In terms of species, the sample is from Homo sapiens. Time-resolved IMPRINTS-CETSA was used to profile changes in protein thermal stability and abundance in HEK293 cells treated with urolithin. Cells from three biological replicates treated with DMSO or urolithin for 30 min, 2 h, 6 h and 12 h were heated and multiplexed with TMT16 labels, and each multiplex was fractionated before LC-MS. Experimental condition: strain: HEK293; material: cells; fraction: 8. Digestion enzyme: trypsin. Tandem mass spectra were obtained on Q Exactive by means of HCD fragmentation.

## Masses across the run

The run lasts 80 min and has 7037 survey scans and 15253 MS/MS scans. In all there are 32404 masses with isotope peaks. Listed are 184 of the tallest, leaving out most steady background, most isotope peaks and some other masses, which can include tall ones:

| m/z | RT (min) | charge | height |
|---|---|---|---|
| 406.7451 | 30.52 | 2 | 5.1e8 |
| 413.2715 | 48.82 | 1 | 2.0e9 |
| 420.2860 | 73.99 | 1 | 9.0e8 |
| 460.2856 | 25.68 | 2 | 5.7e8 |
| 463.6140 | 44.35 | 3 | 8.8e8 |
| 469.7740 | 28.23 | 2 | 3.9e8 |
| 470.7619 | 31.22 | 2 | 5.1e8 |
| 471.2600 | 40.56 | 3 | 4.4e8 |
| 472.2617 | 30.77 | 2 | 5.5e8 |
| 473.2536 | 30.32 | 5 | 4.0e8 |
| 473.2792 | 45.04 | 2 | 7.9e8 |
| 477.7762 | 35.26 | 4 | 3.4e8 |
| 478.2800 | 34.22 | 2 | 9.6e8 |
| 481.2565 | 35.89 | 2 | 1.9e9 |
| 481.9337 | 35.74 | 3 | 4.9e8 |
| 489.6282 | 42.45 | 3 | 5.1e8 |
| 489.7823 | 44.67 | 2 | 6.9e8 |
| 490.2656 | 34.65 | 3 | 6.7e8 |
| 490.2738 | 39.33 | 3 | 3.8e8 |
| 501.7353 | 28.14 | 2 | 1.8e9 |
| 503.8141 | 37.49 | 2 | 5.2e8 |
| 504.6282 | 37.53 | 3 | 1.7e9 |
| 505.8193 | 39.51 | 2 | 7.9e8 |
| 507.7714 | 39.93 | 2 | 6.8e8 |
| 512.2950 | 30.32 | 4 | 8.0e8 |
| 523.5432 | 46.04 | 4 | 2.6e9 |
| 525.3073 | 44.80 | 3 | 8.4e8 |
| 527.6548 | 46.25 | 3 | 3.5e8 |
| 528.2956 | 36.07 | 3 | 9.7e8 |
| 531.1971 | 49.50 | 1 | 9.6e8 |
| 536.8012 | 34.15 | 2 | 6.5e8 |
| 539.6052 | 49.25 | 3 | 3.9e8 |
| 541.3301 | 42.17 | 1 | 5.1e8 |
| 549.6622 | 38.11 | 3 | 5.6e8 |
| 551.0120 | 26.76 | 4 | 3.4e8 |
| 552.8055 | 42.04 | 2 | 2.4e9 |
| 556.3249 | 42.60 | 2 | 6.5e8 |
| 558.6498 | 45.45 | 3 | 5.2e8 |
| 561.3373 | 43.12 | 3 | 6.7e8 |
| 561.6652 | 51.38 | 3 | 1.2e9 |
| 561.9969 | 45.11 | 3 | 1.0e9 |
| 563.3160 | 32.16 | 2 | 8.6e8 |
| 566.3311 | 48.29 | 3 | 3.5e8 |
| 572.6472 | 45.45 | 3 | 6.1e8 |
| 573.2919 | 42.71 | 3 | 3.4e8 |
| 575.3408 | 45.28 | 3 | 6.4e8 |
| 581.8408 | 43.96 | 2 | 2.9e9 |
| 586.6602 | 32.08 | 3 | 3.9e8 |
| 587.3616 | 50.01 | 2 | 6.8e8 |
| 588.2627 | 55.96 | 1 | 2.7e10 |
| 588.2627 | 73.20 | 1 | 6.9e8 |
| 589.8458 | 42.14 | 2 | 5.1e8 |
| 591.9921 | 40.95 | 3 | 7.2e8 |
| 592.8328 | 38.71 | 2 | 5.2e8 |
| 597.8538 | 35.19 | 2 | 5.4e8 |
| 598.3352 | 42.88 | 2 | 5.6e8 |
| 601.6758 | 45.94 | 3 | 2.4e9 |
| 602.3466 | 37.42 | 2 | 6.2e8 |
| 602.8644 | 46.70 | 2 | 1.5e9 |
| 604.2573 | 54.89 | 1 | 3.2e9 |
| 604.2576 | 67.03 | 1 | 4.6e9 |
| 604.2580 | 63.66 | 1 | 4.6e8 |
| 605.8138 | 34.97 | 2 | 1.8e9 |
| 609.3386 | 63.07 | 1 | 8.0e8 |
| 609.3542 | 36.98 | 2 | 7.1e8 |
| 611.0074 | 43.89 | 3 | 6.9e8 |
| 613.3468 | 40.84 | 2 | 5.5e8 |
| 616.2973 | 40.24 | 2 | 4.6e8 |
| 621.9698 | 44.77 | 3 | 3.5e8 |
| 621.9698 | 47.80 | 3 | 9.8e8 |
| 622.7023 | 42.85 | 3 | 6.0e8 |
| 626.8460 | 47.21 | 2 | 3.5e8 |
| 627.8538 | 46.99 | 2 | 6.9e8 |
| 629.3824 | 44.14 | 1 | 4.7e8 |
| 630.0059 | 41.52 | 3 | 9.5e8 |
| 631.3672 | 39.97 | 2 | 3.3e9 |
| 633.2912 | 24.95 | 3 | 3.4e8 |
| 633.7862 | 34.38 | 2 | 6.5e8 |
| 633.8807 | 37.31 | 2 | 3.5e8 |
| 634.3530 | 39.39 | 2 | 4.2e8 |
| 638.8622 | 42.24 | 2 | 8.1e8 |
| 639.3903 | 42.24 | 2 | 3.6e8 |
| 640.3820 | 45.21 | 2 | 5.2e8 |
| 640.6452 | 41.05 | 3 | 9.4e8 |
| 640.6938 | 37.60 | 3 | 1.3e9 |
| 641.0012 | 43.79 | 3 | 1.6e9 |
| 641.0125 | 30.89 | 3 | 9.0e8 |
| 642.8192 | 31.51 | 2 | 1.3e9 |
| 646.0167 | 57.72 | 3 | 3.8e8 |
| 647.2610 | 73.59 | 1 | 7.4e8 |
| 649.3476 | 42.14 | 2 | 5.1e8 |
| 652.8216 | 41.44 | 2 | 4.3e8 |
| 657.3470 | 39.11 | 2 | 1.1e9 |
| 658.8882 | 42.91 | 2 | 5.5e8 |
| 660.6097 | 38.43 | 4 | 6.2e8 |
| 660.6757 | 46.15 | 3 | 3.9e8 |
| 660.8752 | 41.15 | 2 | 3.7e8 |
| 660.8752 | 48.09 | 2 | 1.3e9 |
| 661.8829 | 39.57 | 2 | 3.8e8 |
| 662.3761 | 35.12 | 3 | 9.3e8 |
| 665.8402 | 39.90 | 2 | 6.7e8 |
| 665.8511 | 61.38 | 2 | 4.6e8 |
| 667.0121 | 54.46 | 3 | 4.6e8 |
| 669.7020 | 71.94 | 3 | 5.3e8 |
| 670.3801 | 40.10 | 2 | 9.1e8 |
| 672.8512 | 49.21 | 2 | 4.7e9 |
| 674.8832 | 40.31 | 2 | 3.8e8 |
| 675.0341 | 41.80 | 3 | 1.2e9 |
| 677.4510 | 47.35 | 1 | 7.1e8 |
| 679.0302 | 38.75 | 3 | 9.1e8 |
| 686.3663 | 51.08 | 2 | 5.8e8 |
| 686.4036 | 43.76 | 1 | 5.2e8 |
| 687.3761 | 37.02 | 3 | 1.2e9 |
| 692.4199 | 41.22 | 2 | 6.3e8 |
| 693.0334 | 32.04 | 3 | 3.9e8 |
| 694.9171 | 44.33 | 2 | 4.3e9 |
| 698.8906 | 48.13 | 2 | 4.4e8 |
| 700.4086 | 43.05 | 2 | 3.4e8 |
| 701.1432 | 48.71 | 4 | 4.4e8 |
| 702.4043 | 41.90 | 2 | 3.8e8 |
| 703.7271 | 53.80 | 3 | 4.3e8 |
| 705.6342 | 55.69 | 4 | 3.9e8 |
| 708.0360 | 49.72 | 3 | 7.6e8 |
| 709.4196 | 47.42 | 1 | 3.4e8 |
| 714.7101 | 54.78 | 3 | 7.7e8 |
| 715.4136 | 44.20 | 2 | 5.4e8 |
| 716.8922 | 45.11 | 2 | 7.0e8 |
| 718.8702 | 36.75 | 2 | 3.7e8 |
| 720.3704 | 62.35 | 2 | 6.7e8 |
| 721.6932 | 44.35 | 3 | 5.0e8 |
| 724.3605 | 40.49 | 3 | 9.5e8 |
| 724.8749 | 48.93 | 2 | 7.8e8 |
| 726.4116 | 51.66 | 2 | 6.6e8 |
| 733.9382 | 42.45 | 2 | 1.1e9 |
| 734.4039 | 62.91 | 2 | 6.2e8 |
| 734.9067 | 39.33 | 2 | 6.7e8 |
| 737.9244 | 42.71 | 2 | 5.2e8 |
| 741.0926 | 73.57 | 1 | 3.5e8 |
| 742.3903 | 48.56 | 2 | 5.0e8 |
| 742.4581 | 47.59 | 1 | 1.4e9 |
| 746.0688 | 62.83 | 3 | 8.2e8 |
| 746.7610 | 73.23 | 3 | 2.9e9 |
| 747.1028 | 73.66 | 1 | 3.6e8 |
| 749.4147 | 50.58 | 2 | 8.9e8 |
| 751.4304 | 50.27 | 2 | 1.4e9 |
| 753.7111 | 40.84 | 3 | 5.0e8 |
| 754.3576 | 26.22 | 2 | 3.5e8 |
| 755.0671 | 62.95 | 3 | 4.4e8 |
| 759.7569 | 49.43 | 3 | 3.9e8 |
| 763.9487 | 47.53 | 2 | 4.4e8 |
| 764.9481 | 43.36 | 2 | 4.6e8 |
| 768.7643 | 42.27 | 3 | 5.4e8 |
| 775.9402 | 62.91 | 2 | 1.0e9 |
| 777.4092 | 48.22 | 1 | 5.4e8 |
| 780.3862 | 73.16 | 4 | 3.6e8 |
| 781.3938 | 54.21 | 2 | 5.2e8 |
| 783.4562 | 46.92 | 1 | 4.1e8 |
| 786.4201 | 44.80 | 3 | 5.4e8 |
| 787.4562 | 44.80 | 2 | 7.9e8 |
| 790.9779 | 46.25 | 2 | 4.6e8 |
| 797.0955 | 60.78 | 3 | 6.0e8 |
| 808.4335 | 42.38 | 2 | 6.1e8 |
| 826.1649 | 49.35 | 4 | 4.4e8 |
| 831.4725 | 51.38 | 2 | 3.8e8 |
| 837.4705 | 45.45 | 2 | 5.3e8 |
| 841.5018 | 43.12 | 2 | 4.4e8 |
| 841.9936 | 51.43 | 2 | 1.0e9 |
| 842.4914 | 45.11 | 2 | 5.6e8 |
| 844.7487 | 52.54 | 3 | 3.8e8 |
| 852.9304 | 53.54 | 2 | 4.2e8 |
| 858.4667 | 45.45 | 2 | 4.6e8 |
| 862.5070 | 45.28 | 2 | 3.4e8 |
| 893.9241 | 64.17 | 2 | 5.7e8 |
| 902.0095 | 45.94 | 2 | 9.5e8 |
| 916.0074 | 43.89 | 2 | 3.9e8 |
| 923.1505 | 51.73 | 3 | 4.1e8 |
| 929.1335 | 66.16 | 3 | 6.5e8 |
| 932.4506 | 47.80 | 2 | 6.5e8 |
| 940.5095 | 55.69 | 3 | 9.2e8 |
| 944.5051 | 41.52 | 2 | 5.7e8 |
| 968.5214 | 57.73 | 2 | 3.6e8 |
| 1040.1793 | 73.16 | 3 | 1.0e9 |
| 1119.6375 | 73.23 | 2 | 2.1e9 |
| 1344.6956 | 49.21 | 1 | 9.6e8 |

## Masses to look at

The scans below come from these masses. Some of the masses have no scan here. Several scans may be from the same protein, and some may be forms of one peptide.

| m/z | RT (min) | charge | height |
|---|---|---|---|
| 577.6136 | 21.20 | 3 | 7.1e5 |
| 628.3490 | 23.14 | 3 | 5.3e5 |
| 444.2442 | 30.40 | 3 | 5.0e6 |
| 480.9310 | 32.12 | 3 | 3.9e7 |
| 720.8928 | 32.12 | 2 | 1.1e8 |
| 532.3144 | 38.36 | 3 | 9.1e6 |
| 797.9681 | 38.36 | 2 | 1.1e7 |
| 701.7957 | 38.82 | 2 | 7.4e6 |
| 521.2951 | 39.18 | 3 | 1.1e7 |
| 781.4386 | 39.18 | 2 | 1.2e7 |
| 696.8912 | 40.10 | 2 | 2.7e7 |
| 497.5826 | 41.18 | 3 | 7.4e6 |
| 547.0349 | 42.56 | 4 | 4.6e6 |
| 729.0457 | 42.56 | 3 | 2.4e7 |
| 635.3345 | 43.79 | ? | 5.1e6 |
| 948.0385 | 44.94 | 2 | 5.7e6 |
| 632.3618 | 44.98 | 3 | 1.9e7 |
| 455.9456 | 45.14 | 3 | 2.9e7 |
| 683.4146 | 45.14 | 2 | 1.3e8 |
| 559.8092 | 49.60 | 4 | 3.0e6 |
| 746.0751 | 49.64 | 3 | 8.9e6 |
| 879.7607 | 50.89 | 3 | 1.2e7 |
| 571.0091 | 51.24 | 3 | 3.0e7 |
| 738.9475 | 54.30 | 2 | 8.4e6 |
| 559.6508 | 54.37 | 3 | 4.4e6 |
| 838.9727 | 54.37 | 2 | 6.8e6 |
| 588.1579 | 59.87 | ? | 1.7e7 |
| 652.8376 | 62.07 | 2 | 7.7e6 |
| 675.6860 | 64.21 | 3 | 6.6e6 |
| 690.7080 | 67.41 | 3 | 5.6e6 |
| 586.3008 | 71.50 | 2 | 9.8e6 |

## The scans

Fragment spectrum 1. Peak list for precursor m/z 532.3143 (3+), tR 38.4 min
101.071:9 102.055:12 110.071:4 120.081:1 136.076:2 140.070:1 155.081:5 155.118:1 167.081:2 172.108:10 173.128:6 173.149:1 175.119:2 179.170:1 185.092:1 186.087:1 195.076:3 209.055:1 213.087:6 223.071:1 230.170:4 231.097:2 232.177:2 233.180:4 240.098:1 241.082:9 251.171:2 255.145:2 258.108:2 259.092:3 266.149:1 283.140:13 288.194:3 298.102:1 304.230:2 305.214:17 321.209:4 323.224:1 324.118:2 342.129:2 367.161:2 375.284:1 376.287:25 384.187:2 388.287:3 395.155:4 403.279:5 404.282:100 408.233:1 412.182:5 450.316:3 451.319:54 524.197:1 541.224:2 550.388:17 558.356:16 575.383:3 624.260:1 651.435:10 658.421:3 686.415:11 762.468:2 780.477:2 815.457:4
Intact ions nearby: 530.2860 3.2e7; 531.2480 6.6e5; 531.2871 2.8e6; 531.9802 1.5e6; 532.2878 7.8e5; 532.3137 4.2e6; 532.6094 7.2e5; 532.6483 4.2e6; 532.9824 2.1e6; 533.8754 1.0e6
Possible sequences:
1. (tmtpro)-VPGQEETVK(tmtpro) (99%)
Protein: Ubiquitin carboxyl-terminal hydrolase 9X (USP9X, Q93008)
Matched peaks: {"101.071": "immonium Q", "102.055": "immonium E", "155.081": "int PG", "186.087": "int GQ", "213.087": "int ET-H2O", "231.097": "int ET", "240.098": "int QE-H2O", "241.082": "int EE-H2O", "258.108": "int QE", "259.092": "int EE", "283.140": "int PGQ", "305.214": "cleaved tag", "376.287": "a1", "404.282": "b1", "412.182": "int PGQE", "451.319": "y1", "541.224": "int PGQEE", "550.388": "y2", "558.356": "b3", "651.435": "y3", "658.421": "a4", "686.415": "b4", "762.468": "y4-H2O", "780.477": "y4", "815.457": "b5"}

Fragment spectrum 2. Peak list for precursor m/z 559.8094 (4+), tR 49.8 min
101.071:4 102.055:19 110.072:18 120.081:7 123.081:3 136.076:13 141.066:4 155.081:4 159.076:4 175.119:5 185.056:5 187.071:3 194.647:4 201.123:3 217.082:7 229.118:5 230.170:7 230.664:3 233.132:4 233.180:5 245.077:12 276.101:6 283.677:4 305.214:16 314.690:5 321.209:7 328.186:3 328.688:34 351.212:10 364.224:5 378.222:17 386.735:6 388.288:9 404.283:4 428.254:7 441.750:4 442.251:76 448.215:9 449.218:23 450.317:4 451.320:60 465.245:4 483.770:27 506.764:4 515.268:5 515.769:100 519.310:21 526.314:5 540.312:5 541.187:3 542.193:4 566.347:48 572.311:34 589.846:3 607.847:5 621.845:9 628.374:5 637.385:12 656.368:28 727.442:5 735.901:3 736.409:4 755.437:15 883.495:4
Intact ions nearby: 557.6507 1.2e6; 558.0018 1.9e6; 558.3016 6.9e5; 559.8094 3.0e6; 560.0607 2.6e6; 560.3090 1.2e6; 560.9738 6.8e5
Possible sequences:
1. (tmtpro)-VDHVQM(ox)IVLDEADK(tmtpro) (99%)
Protein: Probable ATP-dependent RNA helicase DDX6 (DDX6, P26196)
Matched peaks: {"101.071": "immonium Q", "102.055": "immonium E", "110.072": "immonium H", "159.076": "int AD-CO", "187.071": "int AD", "201.123": "int LD-CO", "217.082": "int DE-CO", "229.118": "int LD", "245.077": "int DE", "276.101": "int QM(ox)", "283.677": "y2++", "305.214": "cleaved tag", "328.186": "int VLD", "328.688": "b3++", "378.222": "b4++", "404.283": "b1", "442.251": "b5++", "451.320": "y1", "506.764": "b6-H2O++", "515.769": "b6++", "519.310": "b2", "566.347": "y2", "572.311": "b7++", "621.845": "b8++", "628.374": "a3", "637.385": "y3", "656.368": "b3", "727.442": "a4", "735.901": "b10++", "736.409": "b10++ isotope", "755.437": "b4", "883.495": "b5"}

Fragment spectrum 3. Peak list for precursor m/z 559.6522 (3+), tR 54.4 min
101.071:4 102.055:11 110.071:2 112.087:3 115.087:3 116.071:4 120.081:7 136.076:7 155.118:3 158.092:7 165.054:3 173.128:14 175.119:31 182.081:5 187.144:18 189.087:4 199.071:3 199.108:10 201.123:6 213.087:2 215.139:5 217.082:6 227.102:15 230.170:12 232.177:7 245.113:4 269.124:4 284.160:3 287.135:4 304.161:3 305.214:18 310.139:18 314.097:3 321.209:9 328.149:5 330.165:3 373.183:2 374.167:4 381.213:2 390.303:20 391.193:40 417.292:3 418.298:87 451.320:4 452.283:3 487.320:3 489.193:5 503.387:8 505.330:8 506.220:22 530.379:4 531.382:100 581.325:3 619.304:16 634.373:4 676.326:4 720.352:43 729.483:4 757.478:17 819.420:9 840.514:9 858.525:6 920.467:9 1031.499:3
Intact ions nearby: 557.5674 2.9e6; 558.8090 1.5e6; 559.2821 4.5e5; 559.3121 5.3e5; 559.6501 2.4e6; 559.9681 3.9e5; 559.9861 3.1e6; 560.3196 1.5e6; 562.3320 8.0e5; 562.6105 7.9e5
Possible sequences:
1. (tmtpro)-LLPETVTIDSER (99%)
Protein: Protein Njmu-R1 (C17orf75, Q9HAS0)
Matched peaks: {"102.055": "immonium E", "112.087": "immonium R-NH3", "158.092": "y1-NH3", "173.128": "int TV-CO", "175.119": "y1", "187.144": "int TI-CO", "189.087": "int SE-CO", "199.071": "int SE-H2O", "199.108": "int PE-CO", "201.123": "int TV", "215.139": "int TI", "217.082": "int SE", "227.102": "int PE", "287.135": "y2-NH3", "304.161": "y2", "305.214": "cleaved tag", "310.139": "int PET-H2O", "328.149": "int PET", "330.165": "int ETV", "373.183": "y3-H2O", "374.167": "y3-NH3", "390.303": "a1", "391.193": "y3", "418.298": "b1", "489.193": "y4-NH3", "503.387": "a2", "506.220": "y4", "531.382": "b2", "619.304": "y5", "720.352": "y6", "729.483": "a4", "757.478": "b4", "819.420": "y7", "840.514": "b5-H2O", "858.525": "b5", "920.467": "y8", "1031.499": "y9-H2O"}

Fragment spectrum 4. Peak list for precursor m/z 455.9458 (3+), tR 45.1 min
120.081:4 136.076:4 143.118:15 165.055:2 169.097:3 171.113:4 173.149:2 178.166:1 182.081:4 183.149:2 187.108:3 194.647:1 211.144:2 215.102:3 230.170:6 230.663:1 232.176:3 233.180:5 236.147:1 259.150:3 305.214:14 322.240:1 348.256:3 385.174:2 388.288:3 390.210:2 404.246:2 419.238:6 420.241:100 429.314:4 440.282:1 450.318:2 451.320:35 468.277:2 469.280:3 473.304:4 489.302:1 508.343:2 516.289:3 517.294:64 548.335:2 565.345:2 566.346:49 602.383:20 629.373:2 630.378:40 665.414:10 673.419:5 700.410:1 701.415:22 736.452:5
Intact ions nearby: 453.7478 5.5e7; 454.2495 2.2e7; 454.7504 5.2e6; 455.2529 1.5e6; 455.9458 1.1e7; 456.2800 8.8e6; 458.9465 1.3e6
Possible sequences:
1. (tmtpro)-DPLAVDK(tmtpro) (99%)
Protein: Protein S100-A10 (S100A10, P60903)
Matched peaks: {"143.118": "int AV-CO", "171.113": "int AV", "183.149": "int PL-CO", "187.108": "int VD-CO", "211.144": "int PL", "215.102": "int VD", "305.214": "cleaved tag", "420.241": "b1", "451.320": "y1", "489.302": "a2", "517.294": "b2", "548.335": "y2-H2O", "566.346": "y2", "602.383": "a3", "630.378": "b3", "665.414": "y3", "673.419": "a4", "701.415": "b4", "736.452": "y4"}

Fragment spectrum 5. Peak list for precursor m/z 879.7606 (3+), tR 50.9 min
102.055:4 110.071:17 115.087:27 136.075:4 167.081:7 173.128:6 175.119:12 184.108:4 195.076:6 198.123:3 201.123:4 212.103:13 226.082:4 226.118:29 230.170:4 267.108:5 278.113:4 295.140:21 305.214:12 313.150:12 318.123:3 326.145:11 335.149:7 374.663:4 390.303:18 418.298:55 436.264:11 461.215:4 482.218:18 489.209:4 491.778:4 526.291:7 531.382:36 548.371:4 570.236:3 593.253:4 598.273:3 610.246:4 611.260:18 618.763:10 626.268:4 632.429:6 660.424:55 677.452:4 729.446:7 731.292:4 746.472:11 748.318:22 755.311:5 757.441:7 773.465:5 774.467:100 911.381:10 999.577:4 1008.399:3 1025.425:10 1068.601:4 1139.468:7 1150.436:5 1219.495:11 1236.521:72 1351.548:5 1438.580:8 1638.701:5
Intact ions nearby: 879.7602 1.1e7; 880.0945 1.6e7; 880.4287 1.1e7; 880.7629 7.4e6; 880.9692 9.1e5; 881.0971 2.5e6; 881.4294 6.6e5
Possible sequences:
1. (tmtpro)-ILENPQSLSDPNNYHEFC(cam)R (99%)
Protein: Exportin-7 (XPO7, Q9UIA9)
Matched peaks: {"102.055": "immonium E", "110.071": "immonium H", "136.075": "immonium Y", "173.128": "int SL-CO", "175.119": "y1", "184.108": "int NP-CO", "198.123": "int PQ-CO", "201.123": "int SL", "212.103": "int NP", "226.118": "int PQ", "267.108": "int HE", "278.113": "int NY", "295.140": "int PQS-H2O", "305.214": "cleaved tag", "313.150": "int PQS", "318.123": "y2-NH3", "326.145": "int PNN", "335.149": "y2", "374.663": "y5++", "390.303": "a1", "418.298": "b1", "482.218": "y3", "489.209": "int PNNY", "531.382": "b2", "570.236": "y8++", "593.253": "y4-H2O", "610.246": "y9-NH3++", "611.260": "y4", "618.763": "y9++", "626.268": "int PNNYH", "632.429": "a3", "660.424": "b3", "731.292": "y5-NH3", "746.472": "a4", "748.318": "y5", "755.311": "int PNNYHE", "757.441": "b4-NH3", "774.467": "b4", "911.381": "y6", "999.577": "b6", "1008.399": "y7-NH3", "1025.425": "y7", "1068.601": "b7-H2O", "1139.468": "y8", "1219.495": "y9-NH3", "1236.521": "y9", "1351.548": "y10", "1438.580": "y11", "1638.701": "y13"}

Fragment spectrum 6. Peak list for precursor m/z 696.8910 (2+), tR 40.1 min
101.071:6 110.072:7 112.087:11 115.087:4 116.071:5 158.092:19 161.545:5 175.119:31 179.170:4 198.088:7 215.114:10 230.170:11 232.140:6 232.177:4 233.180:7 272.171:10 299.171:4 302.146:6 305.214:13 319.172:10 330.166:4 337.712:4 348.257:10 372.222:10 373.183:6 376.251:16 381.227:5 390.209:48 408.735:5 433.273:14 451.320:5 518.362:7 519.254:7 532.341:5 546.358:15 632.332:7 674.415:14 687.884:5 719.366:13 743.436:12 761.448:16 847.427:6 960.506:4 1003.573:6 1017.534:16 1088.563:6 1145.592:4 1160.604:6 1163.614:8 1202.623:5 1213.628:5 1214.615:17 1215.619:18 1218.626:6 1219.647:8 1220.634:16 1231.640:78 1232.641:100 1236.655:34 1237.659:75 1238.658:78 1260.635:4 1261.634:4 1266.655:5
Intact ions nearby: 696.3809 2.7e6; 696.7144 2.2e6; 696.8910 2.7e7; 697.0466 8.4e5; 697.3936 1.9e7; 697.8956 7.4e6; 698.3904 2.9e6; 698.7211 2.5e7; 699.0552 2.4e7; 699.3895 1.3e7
Possible sequences:
1. (tmtpro)-AGLQSLEASGR (99%)
Protein: Target of Myb1 membrane trafficking protein (TOM1, O60784)
Matched peaks: {"101.071": "immonium Q", "112.087": "immonium R-NH3", "158.092": "y1-NH3", "175.119": "y1", "215.114": "y2-NH3", "232.140": "y2", "299.171": "int GLQ", "302.146": "y3-NH3", "305.214": "cleaved tag", "319.172": "y3", "330.166": "int SLE", "348.257": "a1", "373.183": "y4-NH3", "376.251": "b1", "390.209": "y4", "433.273": "b2", "518.362": "a3", "519.254": "y5", "546.358": "b3", "632.332": "y6", "674.415": "b4", "687.884": "prec-H2O++", "719.366": "y7", "743.436": "b5-H2O", "761.448": "b5", "847.427": "y8", "960.506": "y9", "1003.573": "b7", "1017.534": "y10"}

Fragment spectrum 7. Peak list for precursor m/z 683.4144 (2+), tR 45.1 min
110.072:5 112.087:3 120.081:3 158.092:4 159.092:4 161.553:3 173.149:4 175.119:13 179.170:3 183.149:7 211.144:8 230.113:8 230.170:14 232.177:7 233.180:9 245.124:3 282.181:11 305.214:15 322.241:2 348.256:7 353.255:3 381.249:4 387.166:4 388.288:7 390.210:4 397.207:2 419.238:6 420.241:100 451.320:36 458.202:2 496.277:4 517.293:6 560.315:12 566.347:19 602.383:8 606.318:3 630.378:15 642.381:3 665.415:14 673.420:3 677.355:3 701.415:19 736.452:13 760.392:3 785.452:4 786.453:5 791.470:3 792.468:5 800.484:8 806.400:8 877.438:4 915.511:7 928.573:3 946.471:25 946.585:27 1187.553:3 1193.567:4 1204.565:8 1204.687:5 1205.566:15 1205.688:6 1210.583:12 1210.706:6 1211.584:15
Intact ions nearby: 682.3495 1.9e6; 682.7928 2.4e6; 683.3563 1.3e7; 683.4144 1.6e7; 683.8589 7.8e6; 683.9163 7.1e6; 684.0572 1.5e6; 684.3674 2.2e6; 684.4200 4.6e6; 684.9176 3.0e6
The same neutral mass as scan 4, at another charge and at about the same time. Shared peaks include scan 4's b1, b2, b3, b4, y1, y2, y3 and y4.
Possible sequences:
1. (tmtpro)-DPLAVDK(tmtpro) (99%)
Protein: Protein S100-A10 (S100A10, P60903)
Matched peaks: {"183.149": "int PL-CO", "211.144": "int PL", "282.181": "int PLA", "305.214": "cleaved tag", "381.249": "int PLAV", "420.241": "b1", "451.320": "y1", "496.277": "int PLAVD", "517.293": "b2", "566.347": "y2", "602.383": "a3", "630.378": "b3", "665.415": "y3", "673.420": "a4", "701.415": "b4", "736.452": "y4", "800.484": "b5", "915.511": "b6", "928.573": "y6-H2O", "946.585": "y6"}
Probable co-eluting peptide: (tmtpro)-DWAEAVGASR, 2+, precursor 683.36. Ions: y1 175.119, y4 390.210, y6 560.315, b2 606.318, b3 677.355, y8 760.392, b4 806.400, b5 877.438, y9 946.471

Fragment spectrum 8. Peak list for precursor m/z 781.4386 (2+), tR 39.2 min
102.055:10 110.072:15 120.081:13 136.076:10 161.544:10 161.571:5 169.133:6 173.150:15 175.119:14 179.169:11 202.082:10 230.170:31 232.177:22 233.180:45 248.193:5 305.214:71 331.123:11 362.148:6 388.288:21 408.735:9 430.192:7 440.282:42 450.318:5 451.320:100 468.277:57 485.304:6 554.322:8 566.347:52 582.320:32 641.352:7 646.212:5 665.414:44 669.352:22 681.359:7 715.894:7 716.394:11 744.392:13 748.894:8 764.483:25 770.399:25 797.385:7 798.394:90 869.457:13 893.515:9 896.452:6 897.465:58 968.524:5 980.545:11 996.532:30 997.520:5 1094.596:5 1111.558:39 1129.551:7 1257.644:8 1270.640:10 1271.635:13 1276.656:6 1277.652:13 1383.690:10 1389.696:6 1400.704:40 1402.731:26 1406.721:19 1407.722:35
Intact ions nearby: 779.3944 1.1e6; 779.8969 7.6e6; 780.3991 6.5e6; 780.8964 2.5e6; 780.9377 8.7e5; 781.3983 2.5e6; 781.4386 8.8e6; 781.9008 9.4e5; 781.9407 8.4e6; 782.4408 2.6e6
Possible sequences:
1. (tmtpro)-YNSEVVDK(tmtpro) (99%)
Protein: Nardilysin (NRDC, O43847)
Matched peaks: {"102.055": "immonium E", "136.076": "immonium Y", "202.082": "int NS", "305.214": "cleaved tag", "331.123": "int NSE", "430.192": "int NSEV", "440.282": "a1", "451.320": "y1", "468.277": "b1", "554.322": "a2", "566.347": "y2", "582.320": "b2", "641.352": "a3", "665.414": "y3", "669.352": "b3", "764.483": "y4", "770.399": "a4", "798.394": "b4", "897.465": "b5", "996.532": "b6", "1094.596": "y7", "1111.558": "b7"}

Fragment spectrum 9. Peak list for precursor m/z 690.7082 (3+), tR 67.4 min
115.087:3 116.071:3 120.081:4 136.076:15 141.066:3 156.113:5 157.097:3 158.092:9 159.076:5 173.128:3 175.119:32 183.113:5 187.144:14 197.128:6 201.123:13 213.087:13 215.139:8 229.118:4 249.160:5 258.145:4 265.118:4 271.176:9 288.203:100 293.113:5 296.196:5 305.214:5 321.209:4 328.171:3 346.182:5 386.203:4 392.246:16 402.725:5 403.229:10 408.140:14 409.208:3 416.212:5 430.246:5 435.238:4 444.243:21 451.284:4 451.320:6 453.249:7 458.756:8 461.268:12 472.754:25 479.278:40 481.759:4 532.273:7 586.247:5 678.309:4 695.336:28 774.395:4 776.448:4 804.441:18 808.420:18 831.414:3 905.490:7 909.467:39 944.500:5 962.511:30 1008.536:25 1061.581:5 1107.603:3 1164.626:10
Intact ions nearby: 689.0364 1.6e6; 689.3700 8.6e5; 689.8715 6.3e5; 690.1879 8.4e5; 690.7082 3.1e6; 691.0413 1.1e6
Possible sequences:
1. (tmtpro)-SSPDLTGVVTIYEDLR picked at isotope +1 (99%)
Protein: Target of Myb1 membrane trafficking protein (TOM1, O60784)
Matched peaks: {"136.076": "immonium Y", "141.066": "int TG-H2O", "157.097": "int GV", "158.092": "y1-NH3", "159.076": "int TG", "173.128": "int VT-CO", "175.119": "y1", "183.113": "int VT-H2O", "187.144": "int LT-CO", "197.128": "int LT-H2O", "201.123": "int VT", "213.087": "int PD", "215.139": "int LT", "229.118": "int DL", "258.145": "int TGV", "265.118": "int YE-CO", "271.176": "y2-NH3", "288.203": "y2", "293.113": "int YE", "305.214": "cleaved tag", "386.203": "y3-NH3", "392.246": "b1", "403.229": "y3", "408.140": "int YED", "451.284": "a2", "461.268": "b2-H2O", "479.278": "b2", "532.273": "y4", "678.309": "y5-NH3", "695.336": "y5", "776.448": "a5", "804.441": "b5", "808.420": "y6", "905.490": "b6", "909.467": "y7", "944.500": "b7-H2O", "962.511": "b7", "1008.536": "y8", "1061.581": "b8", "1107.603": "y9", "1164.626": "y10"}

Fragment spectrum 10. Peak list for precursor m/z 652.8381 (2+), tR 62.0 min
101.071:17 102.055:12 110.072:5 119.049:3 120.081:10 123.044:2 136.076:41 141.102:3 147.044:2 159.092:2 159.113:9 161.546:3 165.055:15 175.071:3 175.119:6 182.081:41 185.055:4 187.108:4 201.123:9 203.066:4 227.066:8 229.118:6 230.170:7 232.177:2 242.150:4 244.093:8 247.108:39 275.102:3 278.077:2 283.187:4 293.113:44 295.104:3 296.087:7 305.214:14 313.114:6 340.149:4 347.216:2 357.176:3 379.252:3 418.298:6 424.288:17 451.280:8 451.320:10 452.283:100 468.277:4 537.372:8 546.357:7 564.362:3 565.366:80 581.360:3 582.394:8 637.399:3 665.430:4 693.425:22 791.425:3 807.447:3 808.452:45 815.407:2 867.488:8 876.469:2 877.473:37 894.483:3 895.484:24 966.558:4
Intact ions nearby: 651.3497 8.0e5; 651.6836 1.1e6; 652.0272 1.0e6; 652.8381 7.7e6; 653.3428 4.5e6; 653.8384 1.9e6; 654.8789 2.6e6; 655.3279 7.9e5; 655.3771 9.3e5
Possible sequences:
1. (tmtpro)-FLQDSVEY (99%)
Protein: Exportin-7 (XPO7, Q9UIA9)
Matched peaks: {"101.071": "immonium Q", "102.055": "immonium E", "120.081": "immonium F", "136.076": "immonium Y", "159.113": "int SV-CO", "175.071": "int DS-CO", "182.081": "y1", "185.055": "int DS-H2O", "187.108": "int SV", "201.123": "int VE-CO", "203.066": "int DS", "229.118": "int VE", "242.150": "int LQ", "244.093": "int QD", "293.113": "y2-H2O", "305.214": "cleaved tag", "357.176": "int LQD", "424.288": "a1", "452.283": "b1", "537.372": "a2", "565.366": "b2", "665.430": "a3", "693.425": "b3", "791.425": "b4-NH3", "808.452": "b4", "867.488": "a5", "877.473": "b5-H2O", "895.484": "b5"}

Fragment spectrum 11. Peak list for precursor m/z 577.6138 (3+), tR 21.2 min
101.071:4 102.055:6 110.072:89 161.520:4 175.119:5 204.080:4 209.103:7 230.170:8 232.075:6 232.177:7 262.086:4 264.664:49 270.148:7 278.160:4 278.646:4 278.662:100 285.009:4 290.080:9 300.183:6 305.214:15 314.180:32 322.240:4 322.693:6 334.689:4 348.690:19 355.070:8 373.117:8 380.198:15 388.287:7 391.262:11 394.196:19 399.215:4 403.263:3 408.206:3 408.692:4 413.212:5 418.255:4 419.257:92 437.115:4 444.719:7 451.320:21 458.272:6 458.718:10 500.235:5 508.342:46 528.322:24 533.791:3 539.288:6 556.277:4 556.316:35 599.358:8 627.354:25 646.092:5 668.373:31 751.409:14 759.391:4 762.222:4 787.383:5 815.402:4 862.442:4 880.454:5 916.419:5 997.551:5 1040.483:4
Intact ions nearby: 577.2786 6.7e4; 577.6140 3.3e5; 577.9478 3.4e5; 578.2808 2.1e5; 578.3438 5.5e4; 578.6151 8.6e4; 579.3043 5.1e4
Possible sequences:
1. (tmtpro)-NHAC(cam)EM(ox)C(cam)GK(tmtpro) (99%)
Protein: Myc-associated zinc finger protein (MAZ, P56270) (or a close relative)
Matched peaks: {"102.055": "immonium E", "110.072": "immonium H", "204.080": "int AC(cam)-CO", "209.103": "int HA", "232.075": "int AC(cam)", "262.086": "int C(cam)E-CO", "270.148": "b2-NH3++", "278.662": "b2++", "290.080": "int C(cam)E", "305.214": "cleaved tag", "314.180": "b3++", "334.689": "y3++", "391.262": "a1", "394.196": "b4++", "408.206": "y4++", "419.257": "b1", "437.115": "int C(cam)EM(ox)", "451.320": "y1", "458.718": "b5++", "508.342": "y2", "528.322": "a2", "539.288": "b2-NH3", "556.277": "prec-CH4SO+++", "556.316": "b2", "599.358": "a3", "627.354": "b3", "668.373": "y3", "751.409": "y4-CH4SO", "759.391": "a4", "787.383": "b4", "815.402": "y4", "880.454": "y5-CH4SO", "916.419": "b5", "1040.483": "y6-CH4SO"}

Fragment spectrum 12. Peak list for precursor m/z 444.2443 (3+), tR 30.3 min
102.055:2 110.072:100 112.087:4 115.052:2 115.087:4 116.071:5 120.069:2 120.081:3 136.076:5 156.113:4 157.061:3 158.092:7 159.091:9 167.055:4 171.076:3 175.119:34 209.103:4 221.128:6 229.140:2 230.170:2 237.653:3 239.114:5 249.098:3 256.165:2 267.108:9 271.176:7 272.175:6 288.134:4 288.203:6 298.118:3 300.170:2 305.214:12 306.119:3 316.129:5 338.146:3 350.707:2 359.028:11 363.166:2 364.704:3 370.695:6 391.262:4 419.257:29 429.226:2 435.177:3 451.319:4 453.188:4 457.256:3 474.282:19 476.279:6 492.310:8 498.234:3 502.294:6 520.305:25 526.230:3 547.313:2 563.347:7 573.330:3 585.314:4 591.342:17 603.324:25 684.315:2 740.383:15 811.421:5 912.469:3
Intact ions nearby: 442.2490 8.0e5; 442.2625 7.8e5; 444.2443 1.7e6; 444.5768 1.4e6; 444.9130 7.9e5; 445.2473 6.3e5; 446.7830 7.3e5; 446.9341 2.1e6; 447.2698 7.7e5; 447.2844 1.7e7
Possible sequences:
1. (tmtpro)-NTAHEWIR (99%)
Protein: Protein FAM114A2 (FAM114A2, Q9NRY5)
Matched peaks: {"102.055": "immonium E", "110.072": "immonium H", "112.087": "immonium R-NH3", "158.092": "y1-NH3", "159.091": "immonium W", "175.119": "y1", "209.103": "int AH", "239.114": "int HE-CO", "249.098": "int HE-H2O", "267.108": "int HE", "271.176": "y2-NH3", "272.175": "int WI-CO", "288.134": "int EW-CO", "288.203": "y2", "298.118": "int EW-H2O", "300.170": "int WI", "305.214": "cleaved tag", "316.129": "int EW", "338.146": "int AHE", "364.704": "b4++", "370.695": "y5++", "391.262": "a1", "419.257": "b1", "429.226": "b5++", "435.177": "int HEW-H2O", "453.188": "int HEW", "457.256": "y3-NH3", "474.282": "y3", "492.310": "a2", "502.294": "b2-H2O", "520.305": "b2", "563.347": "a3", "573.330": "b3-H2O", "585.314": "y4-H2O", "591.342": "b3", "603.324": "y4", "740.383": "y5", "811.421": "y6", "912.469": "y7"}

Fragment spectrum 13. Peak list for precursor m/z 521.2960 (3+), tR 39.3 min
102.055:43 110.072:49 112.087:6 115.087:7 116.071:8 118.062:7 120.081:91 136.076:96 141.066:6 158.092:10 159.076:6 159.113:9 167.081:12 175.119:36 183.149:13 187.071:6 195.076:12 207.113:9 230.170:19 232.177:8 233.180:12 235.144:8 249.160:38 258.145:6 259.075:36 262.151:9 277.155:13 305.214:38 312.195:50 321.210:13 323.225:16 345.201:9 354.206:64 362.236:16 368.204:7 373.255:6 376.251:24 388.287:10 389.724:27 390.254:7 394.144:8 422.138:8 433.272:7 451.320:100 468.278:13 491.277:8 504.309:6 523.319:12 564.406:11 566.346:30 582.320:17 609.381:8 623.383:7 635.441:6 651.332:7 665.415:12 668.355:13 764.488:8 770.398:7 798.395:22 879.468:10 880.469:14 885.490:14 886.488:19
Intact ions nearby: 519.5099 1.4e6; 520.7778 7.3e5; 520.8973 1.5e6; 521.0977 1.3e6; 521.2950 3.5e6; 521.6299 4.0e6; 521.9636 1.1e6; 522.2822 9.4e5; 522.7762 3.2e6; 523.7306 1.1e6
Same neutral mass as scan 8, in a different charge state and at about the same time. Recurring here: that scan's b1, b2, b4, y1, y2, y3 and y4.
Possible sequences:
1. (tmtpro)-YNSEVVDK(tmtpro) (99%)
Protein: Nardilysin (NRDC, O43847)
Matched peaks: {"102.055": "immonium E", "136.076": "immonium Y", "305.214": "cleaved tag", "451.320": "y1", "468.278": "b1", "566.346": "y2", "582.320": "b2", "665.415": "y3", "764.488": "y4", "770.398": "a4", "798.395": "b4"}

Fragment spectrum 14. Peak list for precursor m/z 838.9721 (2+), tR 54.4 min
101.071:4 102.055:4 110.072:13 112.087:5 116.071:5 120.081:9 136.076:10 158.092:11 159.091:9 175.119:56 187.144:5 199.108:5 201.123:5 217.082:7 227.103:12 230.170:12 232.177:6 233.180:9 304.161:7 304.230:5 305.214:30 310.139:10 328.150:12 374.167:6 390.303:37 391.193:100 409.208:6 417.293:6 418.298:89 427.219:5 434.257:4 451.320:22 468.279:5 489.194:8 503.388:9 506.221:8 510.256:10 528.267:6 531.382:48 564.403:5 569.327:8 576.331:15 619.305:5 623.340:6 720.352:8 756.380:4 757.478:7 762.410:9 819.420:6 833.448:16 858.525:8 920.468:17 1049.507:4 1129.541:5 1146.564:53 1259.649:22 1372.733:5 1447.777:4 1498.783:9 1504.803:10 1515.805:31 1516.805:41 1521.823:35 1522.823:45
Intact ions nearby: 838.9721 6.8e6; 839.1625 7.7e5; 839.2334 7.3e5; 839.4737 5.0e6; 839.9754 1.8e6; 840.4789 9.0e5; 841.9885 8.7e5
Same neutral mass as scan 3, at another charge and at about the same time. Recurring here: that scan's y1, y2, y3, y4, y5, y6, y7 and y8.
Possible sequences:
1. (tmtpro)-LLPETVTIDSER (99%)
Protein: Protein Njmu-R1 (C17orf75, Q9HAS0)
Matched peaks: {"102.055": "immonium E", "112.087": "immonium R-NH3", "158.092": "y1-NH3", "175.119": "y1", "199.108": "int PE-CO", "201.123": "int TV", "217.082": "int SE", "227.103": "int PE", "304.161": "y2", "305.214": "cleaved tag", "310.139": "int PET-H2O", "328.150": "int PET", "374.167": "y3-NH3", "390.303": "a1", "391.193": "y3", "418.298": "b1", "427.219": "int PETV", "489.194": "y4-NH3", "503.388": "a2", "506.221": "y4", "528.267": "int PETVT", "531.382": "b2", "619.305": "y5", "720.352": "y6", "757.478": "b4", "819.420": "y7", "858.525": "b5", "920.468": "y8", "1049.507": "y9", "1129.541": "y10-NH3", "1146.564": "y10", "1259.649": "y11"}

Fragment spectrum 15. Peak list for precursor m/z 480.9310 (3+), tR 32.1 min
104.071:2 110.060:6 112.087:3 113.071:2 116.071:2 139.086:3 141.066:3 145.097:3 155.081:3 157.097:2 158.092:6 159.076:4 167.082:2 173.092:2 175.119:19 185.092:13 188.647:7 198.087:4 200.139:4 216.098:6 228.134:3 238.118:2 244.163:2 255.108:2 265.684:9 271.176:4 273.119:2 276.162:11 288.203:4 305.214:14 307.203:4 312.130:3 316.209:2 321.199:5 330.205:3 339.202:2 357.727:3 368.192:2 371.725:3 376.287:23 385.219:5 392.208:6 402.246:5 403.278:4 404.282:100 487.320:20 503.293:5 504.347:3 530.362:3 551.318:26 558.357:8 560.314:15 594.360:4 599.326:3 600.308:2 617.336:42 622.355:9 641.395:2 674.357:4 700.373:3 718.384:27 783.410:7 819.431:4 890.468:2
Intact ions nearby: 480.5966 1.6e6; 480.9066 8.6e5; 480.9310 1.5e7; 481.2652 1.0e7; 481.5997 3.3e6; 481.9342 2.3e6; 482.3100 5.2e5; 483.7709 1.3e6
Possible sequences:
1. (tmtpro)-VM(ox)ATTGGTNLR (99%)
Protein: Probable ATP-dependent RNA helicase DDX6 (DDX6, P26196)
Matched peaks: {"112.087": "immonium R-NH3", "141.066": "int TG-H2O", "145.097": "int AT-CO", "155.081": "int AT-H2O", "158.092": "y1-NH3", "159.076": "int TG", "173.092": "int AT", "175.119": "y1", "198.087": "int TN-H2O", "200.139": "int NL-CO", "216.098": "int TN", "228.134": "int NL", "255.108": "int GTN-H2O", "271.176": "y2-NH3", "273.119": "int GTN", "288.203": "y2", "305.214": "cleaved tag", "376.287": "a1", "385.219": "y3-NH3", "402.246": "y3", "404.282": "b1", "487.320": "b2-CH4SO", "503.293": "y4", "551.318": "b2", "558.357": "b3-CH4SO", "560.314": "y5", "594.360": "a3", "599.326": "y6-H2O", "600.308": "y6-NH3", "617.336": "y6", "622.355": "b3", "700.373": "y7-H2O", "718.384": "y7", "819.431": "y8", "890.468": "y9"}

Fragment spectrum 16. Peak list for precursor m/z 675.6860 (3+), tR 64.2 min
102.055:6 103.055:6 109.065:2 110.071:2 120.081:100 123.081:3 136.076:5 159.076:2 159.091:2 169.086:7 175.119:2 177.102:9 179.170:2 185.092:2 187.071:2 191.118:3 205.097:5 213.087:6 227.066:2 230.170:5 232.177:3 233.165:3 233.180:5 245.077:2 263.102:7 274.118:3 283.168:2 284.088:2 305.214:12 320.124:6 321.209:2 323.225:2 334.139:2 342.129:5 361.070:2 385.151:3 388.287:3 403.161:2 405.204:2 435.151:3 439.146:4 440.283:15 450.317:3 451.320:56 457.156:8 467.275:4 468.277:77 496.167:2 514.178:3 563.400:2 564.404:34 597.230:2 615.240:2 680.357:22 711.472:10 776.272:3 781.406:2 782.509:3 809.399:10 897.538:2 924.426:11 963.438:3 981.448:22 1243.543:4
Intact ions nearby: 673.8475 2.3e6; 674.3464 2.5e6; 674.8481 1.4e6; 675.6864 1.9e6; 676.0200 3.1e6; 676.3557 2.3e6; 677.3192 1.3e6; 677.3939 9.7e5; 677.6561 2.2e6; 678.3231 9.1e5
Possible sequences:
1. (tmtpro)-YPDEN(deam)GFDAFLK(tmtpro) (99%)
Protein: Nardilysin (NRDC, O43847)
Matched peaks: {"102.055": "immonium E", "120.081": "immonium F", "136.076": "immonium Y", "159.076": "int DA-CO", "177.102": "int GF-CO", "185.092": "int PD-CO", "187.071": "int DA", "205.097": "int GF", "213.087": "int PD", "227.066": "int DE-H2O", "245.077": "int DE", "263.102": "int FD", "305.214": "cleaved tag", "320.124": "int N(deam)GF", "334.139": "int FDA", "342.129": "int PDE", "435.151": "int N(deam)GFD", "440.283": "a1", "451.320": "y1", "457.156": "int PDEN(deam)", "468.277": "b1", "514.178": "int PDEN(deam)G", "564.404": "y2", "680.357": "b3", "711.472": "y3", "781.406": "a4", "782.509": "y4", "809.399": "b4", "897.538": "y5", "924.426": "b5", "963.438": "b6-H2O", "981.448": "b6", "1243.543": "b8"}

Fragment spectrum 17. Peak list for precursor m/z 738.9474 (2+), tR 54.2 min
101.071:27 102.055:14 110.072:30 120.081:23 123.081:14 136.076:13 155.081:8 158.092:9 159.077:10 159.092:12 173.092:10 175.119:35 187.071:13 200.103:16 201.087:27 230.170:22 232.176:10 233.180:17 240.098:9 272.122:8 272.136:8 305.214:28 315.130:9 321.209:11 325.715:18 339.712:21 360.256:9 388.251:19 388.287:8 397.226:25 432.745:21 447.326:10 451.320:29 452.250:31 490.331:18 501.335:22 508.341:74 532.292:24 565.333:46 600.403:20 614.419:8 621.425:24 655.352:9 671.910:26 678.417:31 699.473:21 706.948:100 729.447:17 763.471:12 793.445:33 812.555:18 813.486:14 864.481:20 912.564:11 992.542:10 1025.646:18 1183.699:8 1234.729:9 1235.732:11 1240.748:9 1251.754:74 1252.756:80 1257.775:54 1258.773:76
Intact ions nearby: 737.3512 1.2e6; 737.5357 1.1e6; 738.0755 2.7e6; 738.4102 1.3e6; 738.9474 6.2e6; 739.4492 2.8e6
Possible sequences:
1. (tmtpro)-M(ox)LVVLLQANR (90%)
Protein: Annexin A5 (ANXA5, P08758)
Matched peaks: {"101.071": "immonium Q", "158.092": "y1-NH3", "175.119": "y1", "272.136": "y2-NH3", "305.214": "cleaved tag", "452.250": "b1", "501.335": "b2-CH4SO", "565.333": "b2", "600.403": "b3-CH4SO", "699.473": "b4-CH4SO", "706.948": "prec-CH4SO++", "763.471": "b4", "812.555": "b5-CH4SO", "813.486": "y7", "912.564": "y8", "1025.646": "y9"}
Probable co-eluting peptide: (tmtpro)-M(ox)LIDAQAEAAEQLGK(tmtpro), 3+, precursor 738.07. Ions: y1 451.320, y2 508.341, y3 621.425, b3 678.417, b4 793.445, b5 864.481, b6 992.542

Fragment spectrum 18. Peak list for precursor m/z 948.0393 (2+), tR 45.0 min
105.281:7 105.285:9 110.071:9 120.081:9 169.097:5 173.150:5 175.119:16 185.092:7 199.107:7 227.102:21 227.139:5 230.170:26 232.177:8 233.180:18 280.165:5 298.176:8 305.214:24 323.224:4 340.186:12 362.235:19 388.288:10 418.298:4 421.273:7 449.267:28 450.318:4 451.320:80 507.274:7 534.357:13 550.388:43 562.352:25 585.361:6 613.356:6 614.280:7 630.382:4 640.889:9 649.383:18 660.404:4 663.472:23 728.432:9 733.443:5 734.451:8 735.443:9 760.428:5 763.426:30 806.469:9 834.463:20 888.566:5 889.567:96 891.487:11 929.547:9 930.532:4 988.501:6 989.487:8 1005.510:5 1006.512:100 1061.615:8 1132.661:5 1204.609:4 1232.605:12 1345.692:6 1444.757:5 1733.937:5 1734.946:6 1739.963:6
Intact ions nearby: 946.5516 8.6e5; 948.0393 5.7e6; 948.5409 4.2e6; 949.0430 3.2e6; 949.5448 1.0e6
Possible sequences:
1. (tmtpro)-GSLSNAGDPEIVK(tmtpro) (99%)
Protein: Nardilysin (NRDC, O43847)
Matched peaks: {"199.107": "int PE-CO", "227.102": "int PE", "305.214": "cleaved tag", "340.186": "int PEI", "362.235": "b1", "421.273": "a2", "449.267": "b2", "451.320": "y1", "534.357": "a3", "550.388": "y2", "562.352": "b3", "649.383": "b4", "663.472": "y3", "763.426": "b5", "806.469": "a6", "834.463": "b6", "889.567": "y5", "891.487": "b7", "988.501": "b8-H2O", "989.487": "b8-NH3", "1006.512": "b8", "1061.615": "y7", "1132.661": "y8", "1204.609": "a10", "1232.605": "b10", "1345.692": "b11", "1444.757": "b12"}

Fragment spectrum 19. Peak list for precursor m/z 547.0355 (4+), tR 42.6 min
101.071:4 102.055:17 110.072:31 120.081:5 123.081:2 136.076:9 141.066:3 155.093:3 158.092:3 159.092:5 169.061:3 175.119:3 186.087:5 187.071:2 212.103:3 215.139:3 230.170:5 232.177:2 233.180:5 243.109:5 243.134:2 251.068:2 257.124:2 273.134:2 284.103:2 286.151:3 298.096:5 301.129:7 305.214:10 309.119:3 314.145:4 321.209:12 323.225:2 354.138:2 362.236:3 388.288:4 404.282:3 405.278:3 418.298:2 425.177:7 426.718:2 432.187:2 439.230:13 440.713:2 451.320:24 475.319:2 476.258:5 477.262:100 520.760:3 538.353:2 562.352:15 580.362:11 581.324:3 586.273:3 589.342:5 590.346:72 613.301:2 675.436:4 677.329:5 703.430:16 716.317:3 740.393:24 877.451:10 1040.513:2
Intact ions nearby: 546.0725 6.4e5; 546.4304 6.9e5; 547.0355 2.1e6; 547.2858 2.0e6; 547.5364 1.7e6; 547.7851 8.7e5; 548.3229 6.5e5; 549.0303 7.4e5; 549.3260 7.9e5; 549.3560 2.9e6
Possible sequences:
1. (tmtpro)-GDLLEGANAYHC(cam)EK(tmtpro) (99%)
Protein: Ubiquitin carboxyl-terminal hydrolase 9X (USP9X, Q93008) (or a close relative)
Matched peaks: {"102.055": "immonium E", "110.072": "immonium H", "136.076": "immonium Y", "158.092": "int AN-CO", "169.061": "int EG-H2O", "186.087": "int AN", "187.071": "int EG", "215.139": "int LE-CO", "243.109": "int GAN", "243.134": "int LE", "257.124": "int ANA", "273.134": "int YH-CO", "298.096": "int HC(cam)", "301.129": "int YH", "305.214": "cleaved tag", "314.145": "int GANA", "362.236": "b1", "439.230": "y4++", "451.320": "y1", "477.262": "b2", "520.760": "y5++", "562.352": "a3", "580.362": "y2", "590.346": "b3", "613.301": "y7++", "675.436": "a4", "677.329": "y9++", "703.430": "b4", "740.393": "y3", "877.451": "y4", "1040.513": "y5"}

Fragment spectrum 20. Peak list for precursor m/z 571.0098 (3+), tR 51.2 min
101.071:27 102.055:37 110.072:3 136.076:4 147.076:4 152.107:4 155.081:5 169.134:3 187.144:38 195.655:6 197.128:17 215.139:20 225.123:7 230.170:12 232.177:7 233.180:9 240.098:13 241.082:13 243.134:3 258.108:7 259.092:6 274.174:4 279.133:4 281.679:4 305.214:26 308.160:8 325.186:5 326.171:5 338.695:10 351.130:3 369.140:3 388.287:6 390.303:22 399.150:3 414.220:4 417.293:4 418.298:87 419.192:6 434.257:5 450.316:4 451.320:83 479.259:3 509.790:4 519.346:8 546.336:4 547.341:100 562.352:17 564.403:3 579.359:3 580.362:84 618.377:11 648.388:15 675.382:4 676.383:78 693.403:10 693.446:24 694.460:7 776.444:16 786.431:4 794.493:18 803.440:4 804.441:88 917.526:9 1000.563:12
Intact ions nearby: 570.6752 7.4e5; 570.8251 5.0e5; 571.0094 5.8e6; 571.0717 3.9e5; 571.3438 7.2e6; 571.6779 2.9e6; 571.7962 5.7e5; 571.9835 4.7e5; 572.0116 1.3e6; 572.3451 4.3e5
Possible sequences:
1. (tmtpro)-IEEQLTLEK(tmtpro) (99%)
Protein: Leukocyte elastase inhibitor (SERPINB1, P30740)
Matched peaks: {"101.071": "immonium Q", "102.055": "immonium E", "187.144": "int LT-CO", "197.128": "int LT-H2O", "215.139": "int LT", "225.123": "int LE-H2O", "240.098": "int EQ-H2O", "241.082": "int EE-H2O", "243.134": "int LE", "258.108": "int EQ", "259.092": "int EE", "281.679": "y2-H2O++", "305.214": "cleaved tag", "390.303": "a1", "418.298": "b1", "451.320": "y1", "519.346": "a2", "547.341": "b2", "562.352": "y2-H2O", "580.362": "y2", "648.388": "a3", "676.383": "b3", "693.446": "y3", "776.444": "a4", "786.431": "b4-H2O", "794.493": "y4", "804.441": "b4", "917.526": "b5", "1000.563": "b6-H2O"}

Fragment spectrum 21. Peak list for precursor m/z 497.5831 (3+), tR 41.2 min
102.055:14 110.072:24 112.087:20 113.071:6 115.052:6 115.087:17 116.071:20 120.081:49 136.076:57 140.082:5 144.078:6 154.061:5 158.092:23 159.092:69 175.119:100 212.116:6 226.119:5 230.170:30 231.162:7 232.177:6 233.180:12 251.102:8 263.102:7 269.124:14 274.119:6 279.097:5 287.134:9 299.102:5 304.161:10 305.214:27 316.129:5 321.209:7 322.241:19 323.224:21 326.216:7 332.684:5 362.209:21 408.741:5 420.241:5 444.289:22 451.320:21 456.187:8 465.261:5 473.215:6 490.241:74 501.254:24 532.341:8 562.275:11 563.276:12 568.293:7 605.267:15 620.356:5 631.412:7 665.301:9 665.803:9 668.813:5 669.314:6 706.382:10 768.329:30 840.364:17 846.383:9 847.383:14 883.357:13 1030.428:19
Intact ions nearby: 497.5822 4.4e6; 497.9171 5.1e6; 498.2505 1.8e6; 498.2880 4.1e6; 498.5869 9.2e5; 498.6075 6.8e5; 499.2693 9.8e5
Possible sequences:
1. (tmtpro)-RFDYDWER (99%)
Protein: Ubiquitin carboxyl-terminal hydrolase 9X (USP9X, Q93008) (or a close relative)
Matched peaks: {"102.055": "immonium E", "112.087": "immonium R-NH3", "120.081": "immonium F", "136.076": "immonium Y", "158.092": "y1-NH3", "159.092": "immonium W", "175.119": "y1", "231.162": "b1++", "251.102": "int DY-CO", "263.102": "int FD", "279.097": "int DY", "287.134": "y2-NH3", "304.161": "y2", "305.214": "cleaved tag", "316.129": "int WE", "362.209": "b3++", "473.215": "y3-NH3", "490.241": "y3", "501.254": "b5++", "605.267": "y4", "706.382": "b3-NH3", "768.329": "y5", "883.357": "y6", "1030.428": "y7"}

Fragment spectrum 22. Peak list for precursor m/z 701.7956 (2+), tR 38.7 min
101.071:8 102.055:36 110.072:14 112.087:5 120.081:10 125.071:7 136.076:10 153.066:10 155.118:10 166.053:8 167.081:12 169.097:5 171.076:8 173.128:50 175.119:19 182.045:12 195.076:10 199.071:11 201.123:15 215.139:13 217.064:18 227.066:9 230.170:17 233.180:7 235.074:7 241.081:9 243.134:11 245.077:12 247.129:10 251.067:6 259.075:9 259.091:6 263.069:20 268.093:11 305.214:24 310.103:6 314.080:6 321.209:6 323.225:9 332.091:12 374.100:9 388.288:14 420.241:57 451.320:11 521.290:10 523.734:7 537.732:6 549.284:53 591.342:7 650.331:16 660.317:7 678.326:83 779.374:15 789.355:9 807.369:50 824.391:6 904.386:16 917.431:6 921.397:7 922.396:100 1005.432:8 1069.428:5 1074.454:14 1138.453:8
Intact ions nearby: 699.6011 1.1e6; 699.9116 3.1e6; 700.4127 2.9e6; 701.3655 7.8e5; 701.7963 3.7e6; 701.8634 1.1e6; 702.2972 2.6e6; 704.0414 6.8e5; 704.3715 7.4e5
Possible sequences:
1. (tmtpro)-DEEEDM(ox)SLD (99%)
Protein: Proteasomal ubiquitin receptor ADRM1 (ADRM1, Q16186)
Matched peaks: {"102.055": "immonium E", "173.128": "int SL-CO", "201.123": "int SL", "217.064": "int M(ox)S-H2O", "227.066": "int ED-H2O", "235.074": "int M(ox)S", "241.081": "int EE-H2O", "245.077": "int ED", "247.129": "y2", "259.091": "int EE", "263.069": "int DM(ox)", "305.214": "cleaved tag", "420.241": "b1", "521.290": "a2", "549.284": "b2", "650.331": "a3", "660.317": "b3-H2O", "678.326": "b3", "779.374": "a4", "789.355": "b4-H2O", "807.369": "b4", "904.386": "b5-H2O", "922.396": "b5", "1005.432": "b6-CH4SO", "1069.428": "b6", "1138.453": "b7-H2O"}

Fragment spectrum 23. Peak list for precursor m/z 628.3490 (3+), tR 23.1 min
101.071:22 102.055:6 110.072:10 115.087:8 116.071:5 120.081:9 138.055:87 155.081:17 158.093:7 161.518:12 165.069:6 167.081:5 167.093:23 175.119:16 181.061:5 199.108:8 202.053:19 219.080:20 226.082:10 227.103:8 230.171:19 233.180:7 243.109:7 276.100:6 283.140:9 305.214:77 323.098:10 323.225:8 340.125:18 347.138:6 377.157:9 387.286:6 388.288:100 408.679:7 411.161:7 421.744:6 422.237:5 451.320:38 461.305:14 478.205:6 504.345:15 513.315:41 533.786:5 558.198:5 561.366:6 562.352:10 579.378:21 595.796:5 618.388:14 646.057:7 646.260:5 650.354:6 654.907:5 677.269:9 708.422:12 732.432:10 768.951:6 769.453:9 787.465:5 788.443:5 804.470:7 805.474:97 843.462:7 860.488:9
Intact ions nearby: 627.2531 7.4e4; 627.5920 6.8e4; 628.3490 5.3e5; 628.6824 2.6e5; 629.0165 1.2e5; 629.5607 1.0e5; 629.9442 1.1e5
Possible sequences:
1. AM(ox)QNNAK(tmtpro)PEQK(tmtpro) (99%)
Protein: Proteasomal ubiquitin receptor ADRM1 (ADRM1, Q16186)
Matched peaks: {"101.071": "immonium Q", "102.055": "immonium E", "155.081": "b2-CH4SO", "219.080": "b2", "283.140": "b3-CH4SO", "305.214": "cleaved tag", "347.138": "b3", "451.320": "y1", "558.198": "b5-NH3", "561.366": "y2-H2O", "562.352": "y2-NH3", "579.378": "y2", "618.388": "int NAK(tmtpro)", "646.260": "b6", "654.907": "y6++", "708.422": "y3", "732.432": "int NNAK(tmtpro)", "768.951": "y8++", "769.453": "y8++ isotope", "787.465": "y4-H2O", "788.443": "y4-NH3", "805.474": "y4"}

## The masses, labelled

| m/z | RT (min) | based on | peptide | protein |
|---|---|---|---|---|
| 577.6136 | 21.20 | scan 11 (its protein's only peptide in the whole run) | (tmtpro)-NHAC(cam)EM(ox)C(cam)GK(tmtpro) | MAZ (or a close relative) (rests on one peptide) |
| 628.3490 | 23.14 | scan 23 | AM(ox)QNNAK(tmtpro)PEQK(tmtpro) | ADRM1 |
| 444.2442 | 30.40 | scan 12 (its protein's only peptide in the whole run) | (tmtpro)-NTAHEWIR | FAM114A2 (rests on one peptide) |
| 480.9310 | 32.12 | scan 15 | (tmtpro)-VM(ox)ATTGGTNLR | DDX6 |
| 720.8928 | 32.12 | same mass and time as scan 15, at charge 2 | (tmtpro)-VM(ox)ATTGGTNLR | DDX6 |
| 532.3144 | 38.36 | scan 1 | (tmtpro)-VPGQEETVK(tmtpro) | USP9X |
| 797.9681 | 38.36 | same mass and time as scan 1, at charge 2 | (tmtpro)-VPGQEETVK(tmtpro) | USP9X |
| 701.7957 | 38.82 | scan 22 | (tmtpro)-DEEEDM(ox)SLD | ADRM1 |
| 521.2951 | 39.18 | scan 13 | (tmtpro)-YNSEVVDK(tmtpro) | NRDC |
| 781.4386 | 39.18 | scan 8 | (tmtpro)-YNSEVVDK(tmtpro) | NRDC |
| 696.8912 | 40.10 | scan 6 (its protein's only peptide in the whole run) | (tmtpro)-AGLQSLEASGR | TOM1 (rests on one peptide) |
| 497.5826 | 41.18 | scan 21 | (tmtpro)-RFDYDWER | USP9X (or a close relative) |
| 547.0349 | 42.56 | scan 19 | (tmtpro)-GDLLEGANAYHC(cam)EK(tmtpro) | USP9X (or a close relative) |
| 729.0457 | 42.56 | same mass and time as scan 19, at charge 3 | (tmtpro)-GDLLEGANAYHC(cam)EK(tmtpro) | USP9X (or a close relative) |
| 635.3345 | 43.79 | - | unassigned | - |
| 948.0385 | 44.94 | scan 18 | (tmtpro)-GSLSNAGDPEIVK(tmtpro) | NRDC |
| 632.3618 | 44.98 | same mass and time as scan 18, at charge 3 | (tmtpro)-GSLSNAGDPEIVK(tmtpro) | NRDC |
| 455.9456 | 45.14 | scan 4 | (tmtpro)-DPLAVDK(tmtpro) | S100A10 |
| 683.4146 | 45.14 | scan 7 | (tmtpro)-DPLAVDK(tmtpro) | S100A10 |
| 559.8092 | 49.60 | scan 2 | (tmtpro)-VDHVQM(ox)IVLDEADK(tmtpro) | DDX6 |
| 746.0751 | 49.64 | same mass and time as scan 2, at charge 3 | (tmtpro)-VDHVQM(ox)IVLDEADK(tmtpro) | DDX6 |
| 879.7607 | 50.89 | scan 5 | (tmtpro)-ILENPQSLSDPNNYHEFC(cam)R | XPO7 |
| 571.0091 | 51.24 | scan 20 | (tmtpro)-IEEQLTLEK(tmtpro) | SERPINB1 |
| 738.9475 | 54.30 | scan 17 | (tmtpro)-M(ox)LVVLLQANR | ANXA5 |
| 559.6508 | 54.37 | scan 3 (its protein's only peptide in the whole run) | (tmtpro)-LLPETVTIDSER | C17orf75 (rests on one peptide) |
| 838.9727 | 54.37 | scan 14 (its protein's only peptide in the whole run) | (tmtpro)-LLPETVTIDSER | C17orf75 (rests on one peptide) |
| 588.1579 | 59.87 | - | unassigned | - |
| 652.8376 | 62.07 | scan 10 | (tmtpro)-FLQDSVEY | XPO7 |
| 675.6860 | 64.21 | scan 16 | (tmtpro)-YPDEN(deam)GFDAFLK(tmtpro) | NRDC |
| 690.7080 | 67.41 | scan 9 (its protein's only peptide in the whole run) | (tmtpro)-SSPDLTGVVTIYEDLR picked at isotope +1 | TOM1 (rests on one peptide) |
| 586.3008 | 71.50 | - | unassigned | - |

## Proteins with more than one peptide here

- Scans 1, 19 and 21: 3 peptides of Ubiquitin carboxyl-terminal hydrolase 9X (USP9X, Q93008). These scans cover residues 321-329, 1760-1773 and 1799-1806 of its 2554 residues. 2 of the peptides could also come from a close relative.
- Scans 2 and 15: 2 peptides of Probable ATP-dependent RNA helicase DDX6 (DDX6, P26196). These scans cover residues 196-206 and 237-250 of its 483 residues.
- Scans 5 and 10: 2 peptides of Exportin-7 (XPO7, Q9UIA9). These scans cover residues 140-147 and 314-332 of its 1087 residues.
- Scans 6 and 9: 2 peptides of Target of Myb1 membrane trafficking protein (TOM1, O60784). These scans cover residues 130-145 and 351-361 of its 492 residues.
- Scans 8, 13, 16 and 18: 3 peptides of Nardilysin (NRDC, O43847). These scans cover residues 93-105, 246-257 and 986-993 of its 1151 residues.
- Scans 22 and 23: 2 peptides of Proteasomal ubiquitin receptor ADRM1 (ADRM1, Q16186). These scans cover residues 380-390 and 399-407 of its 407 residues.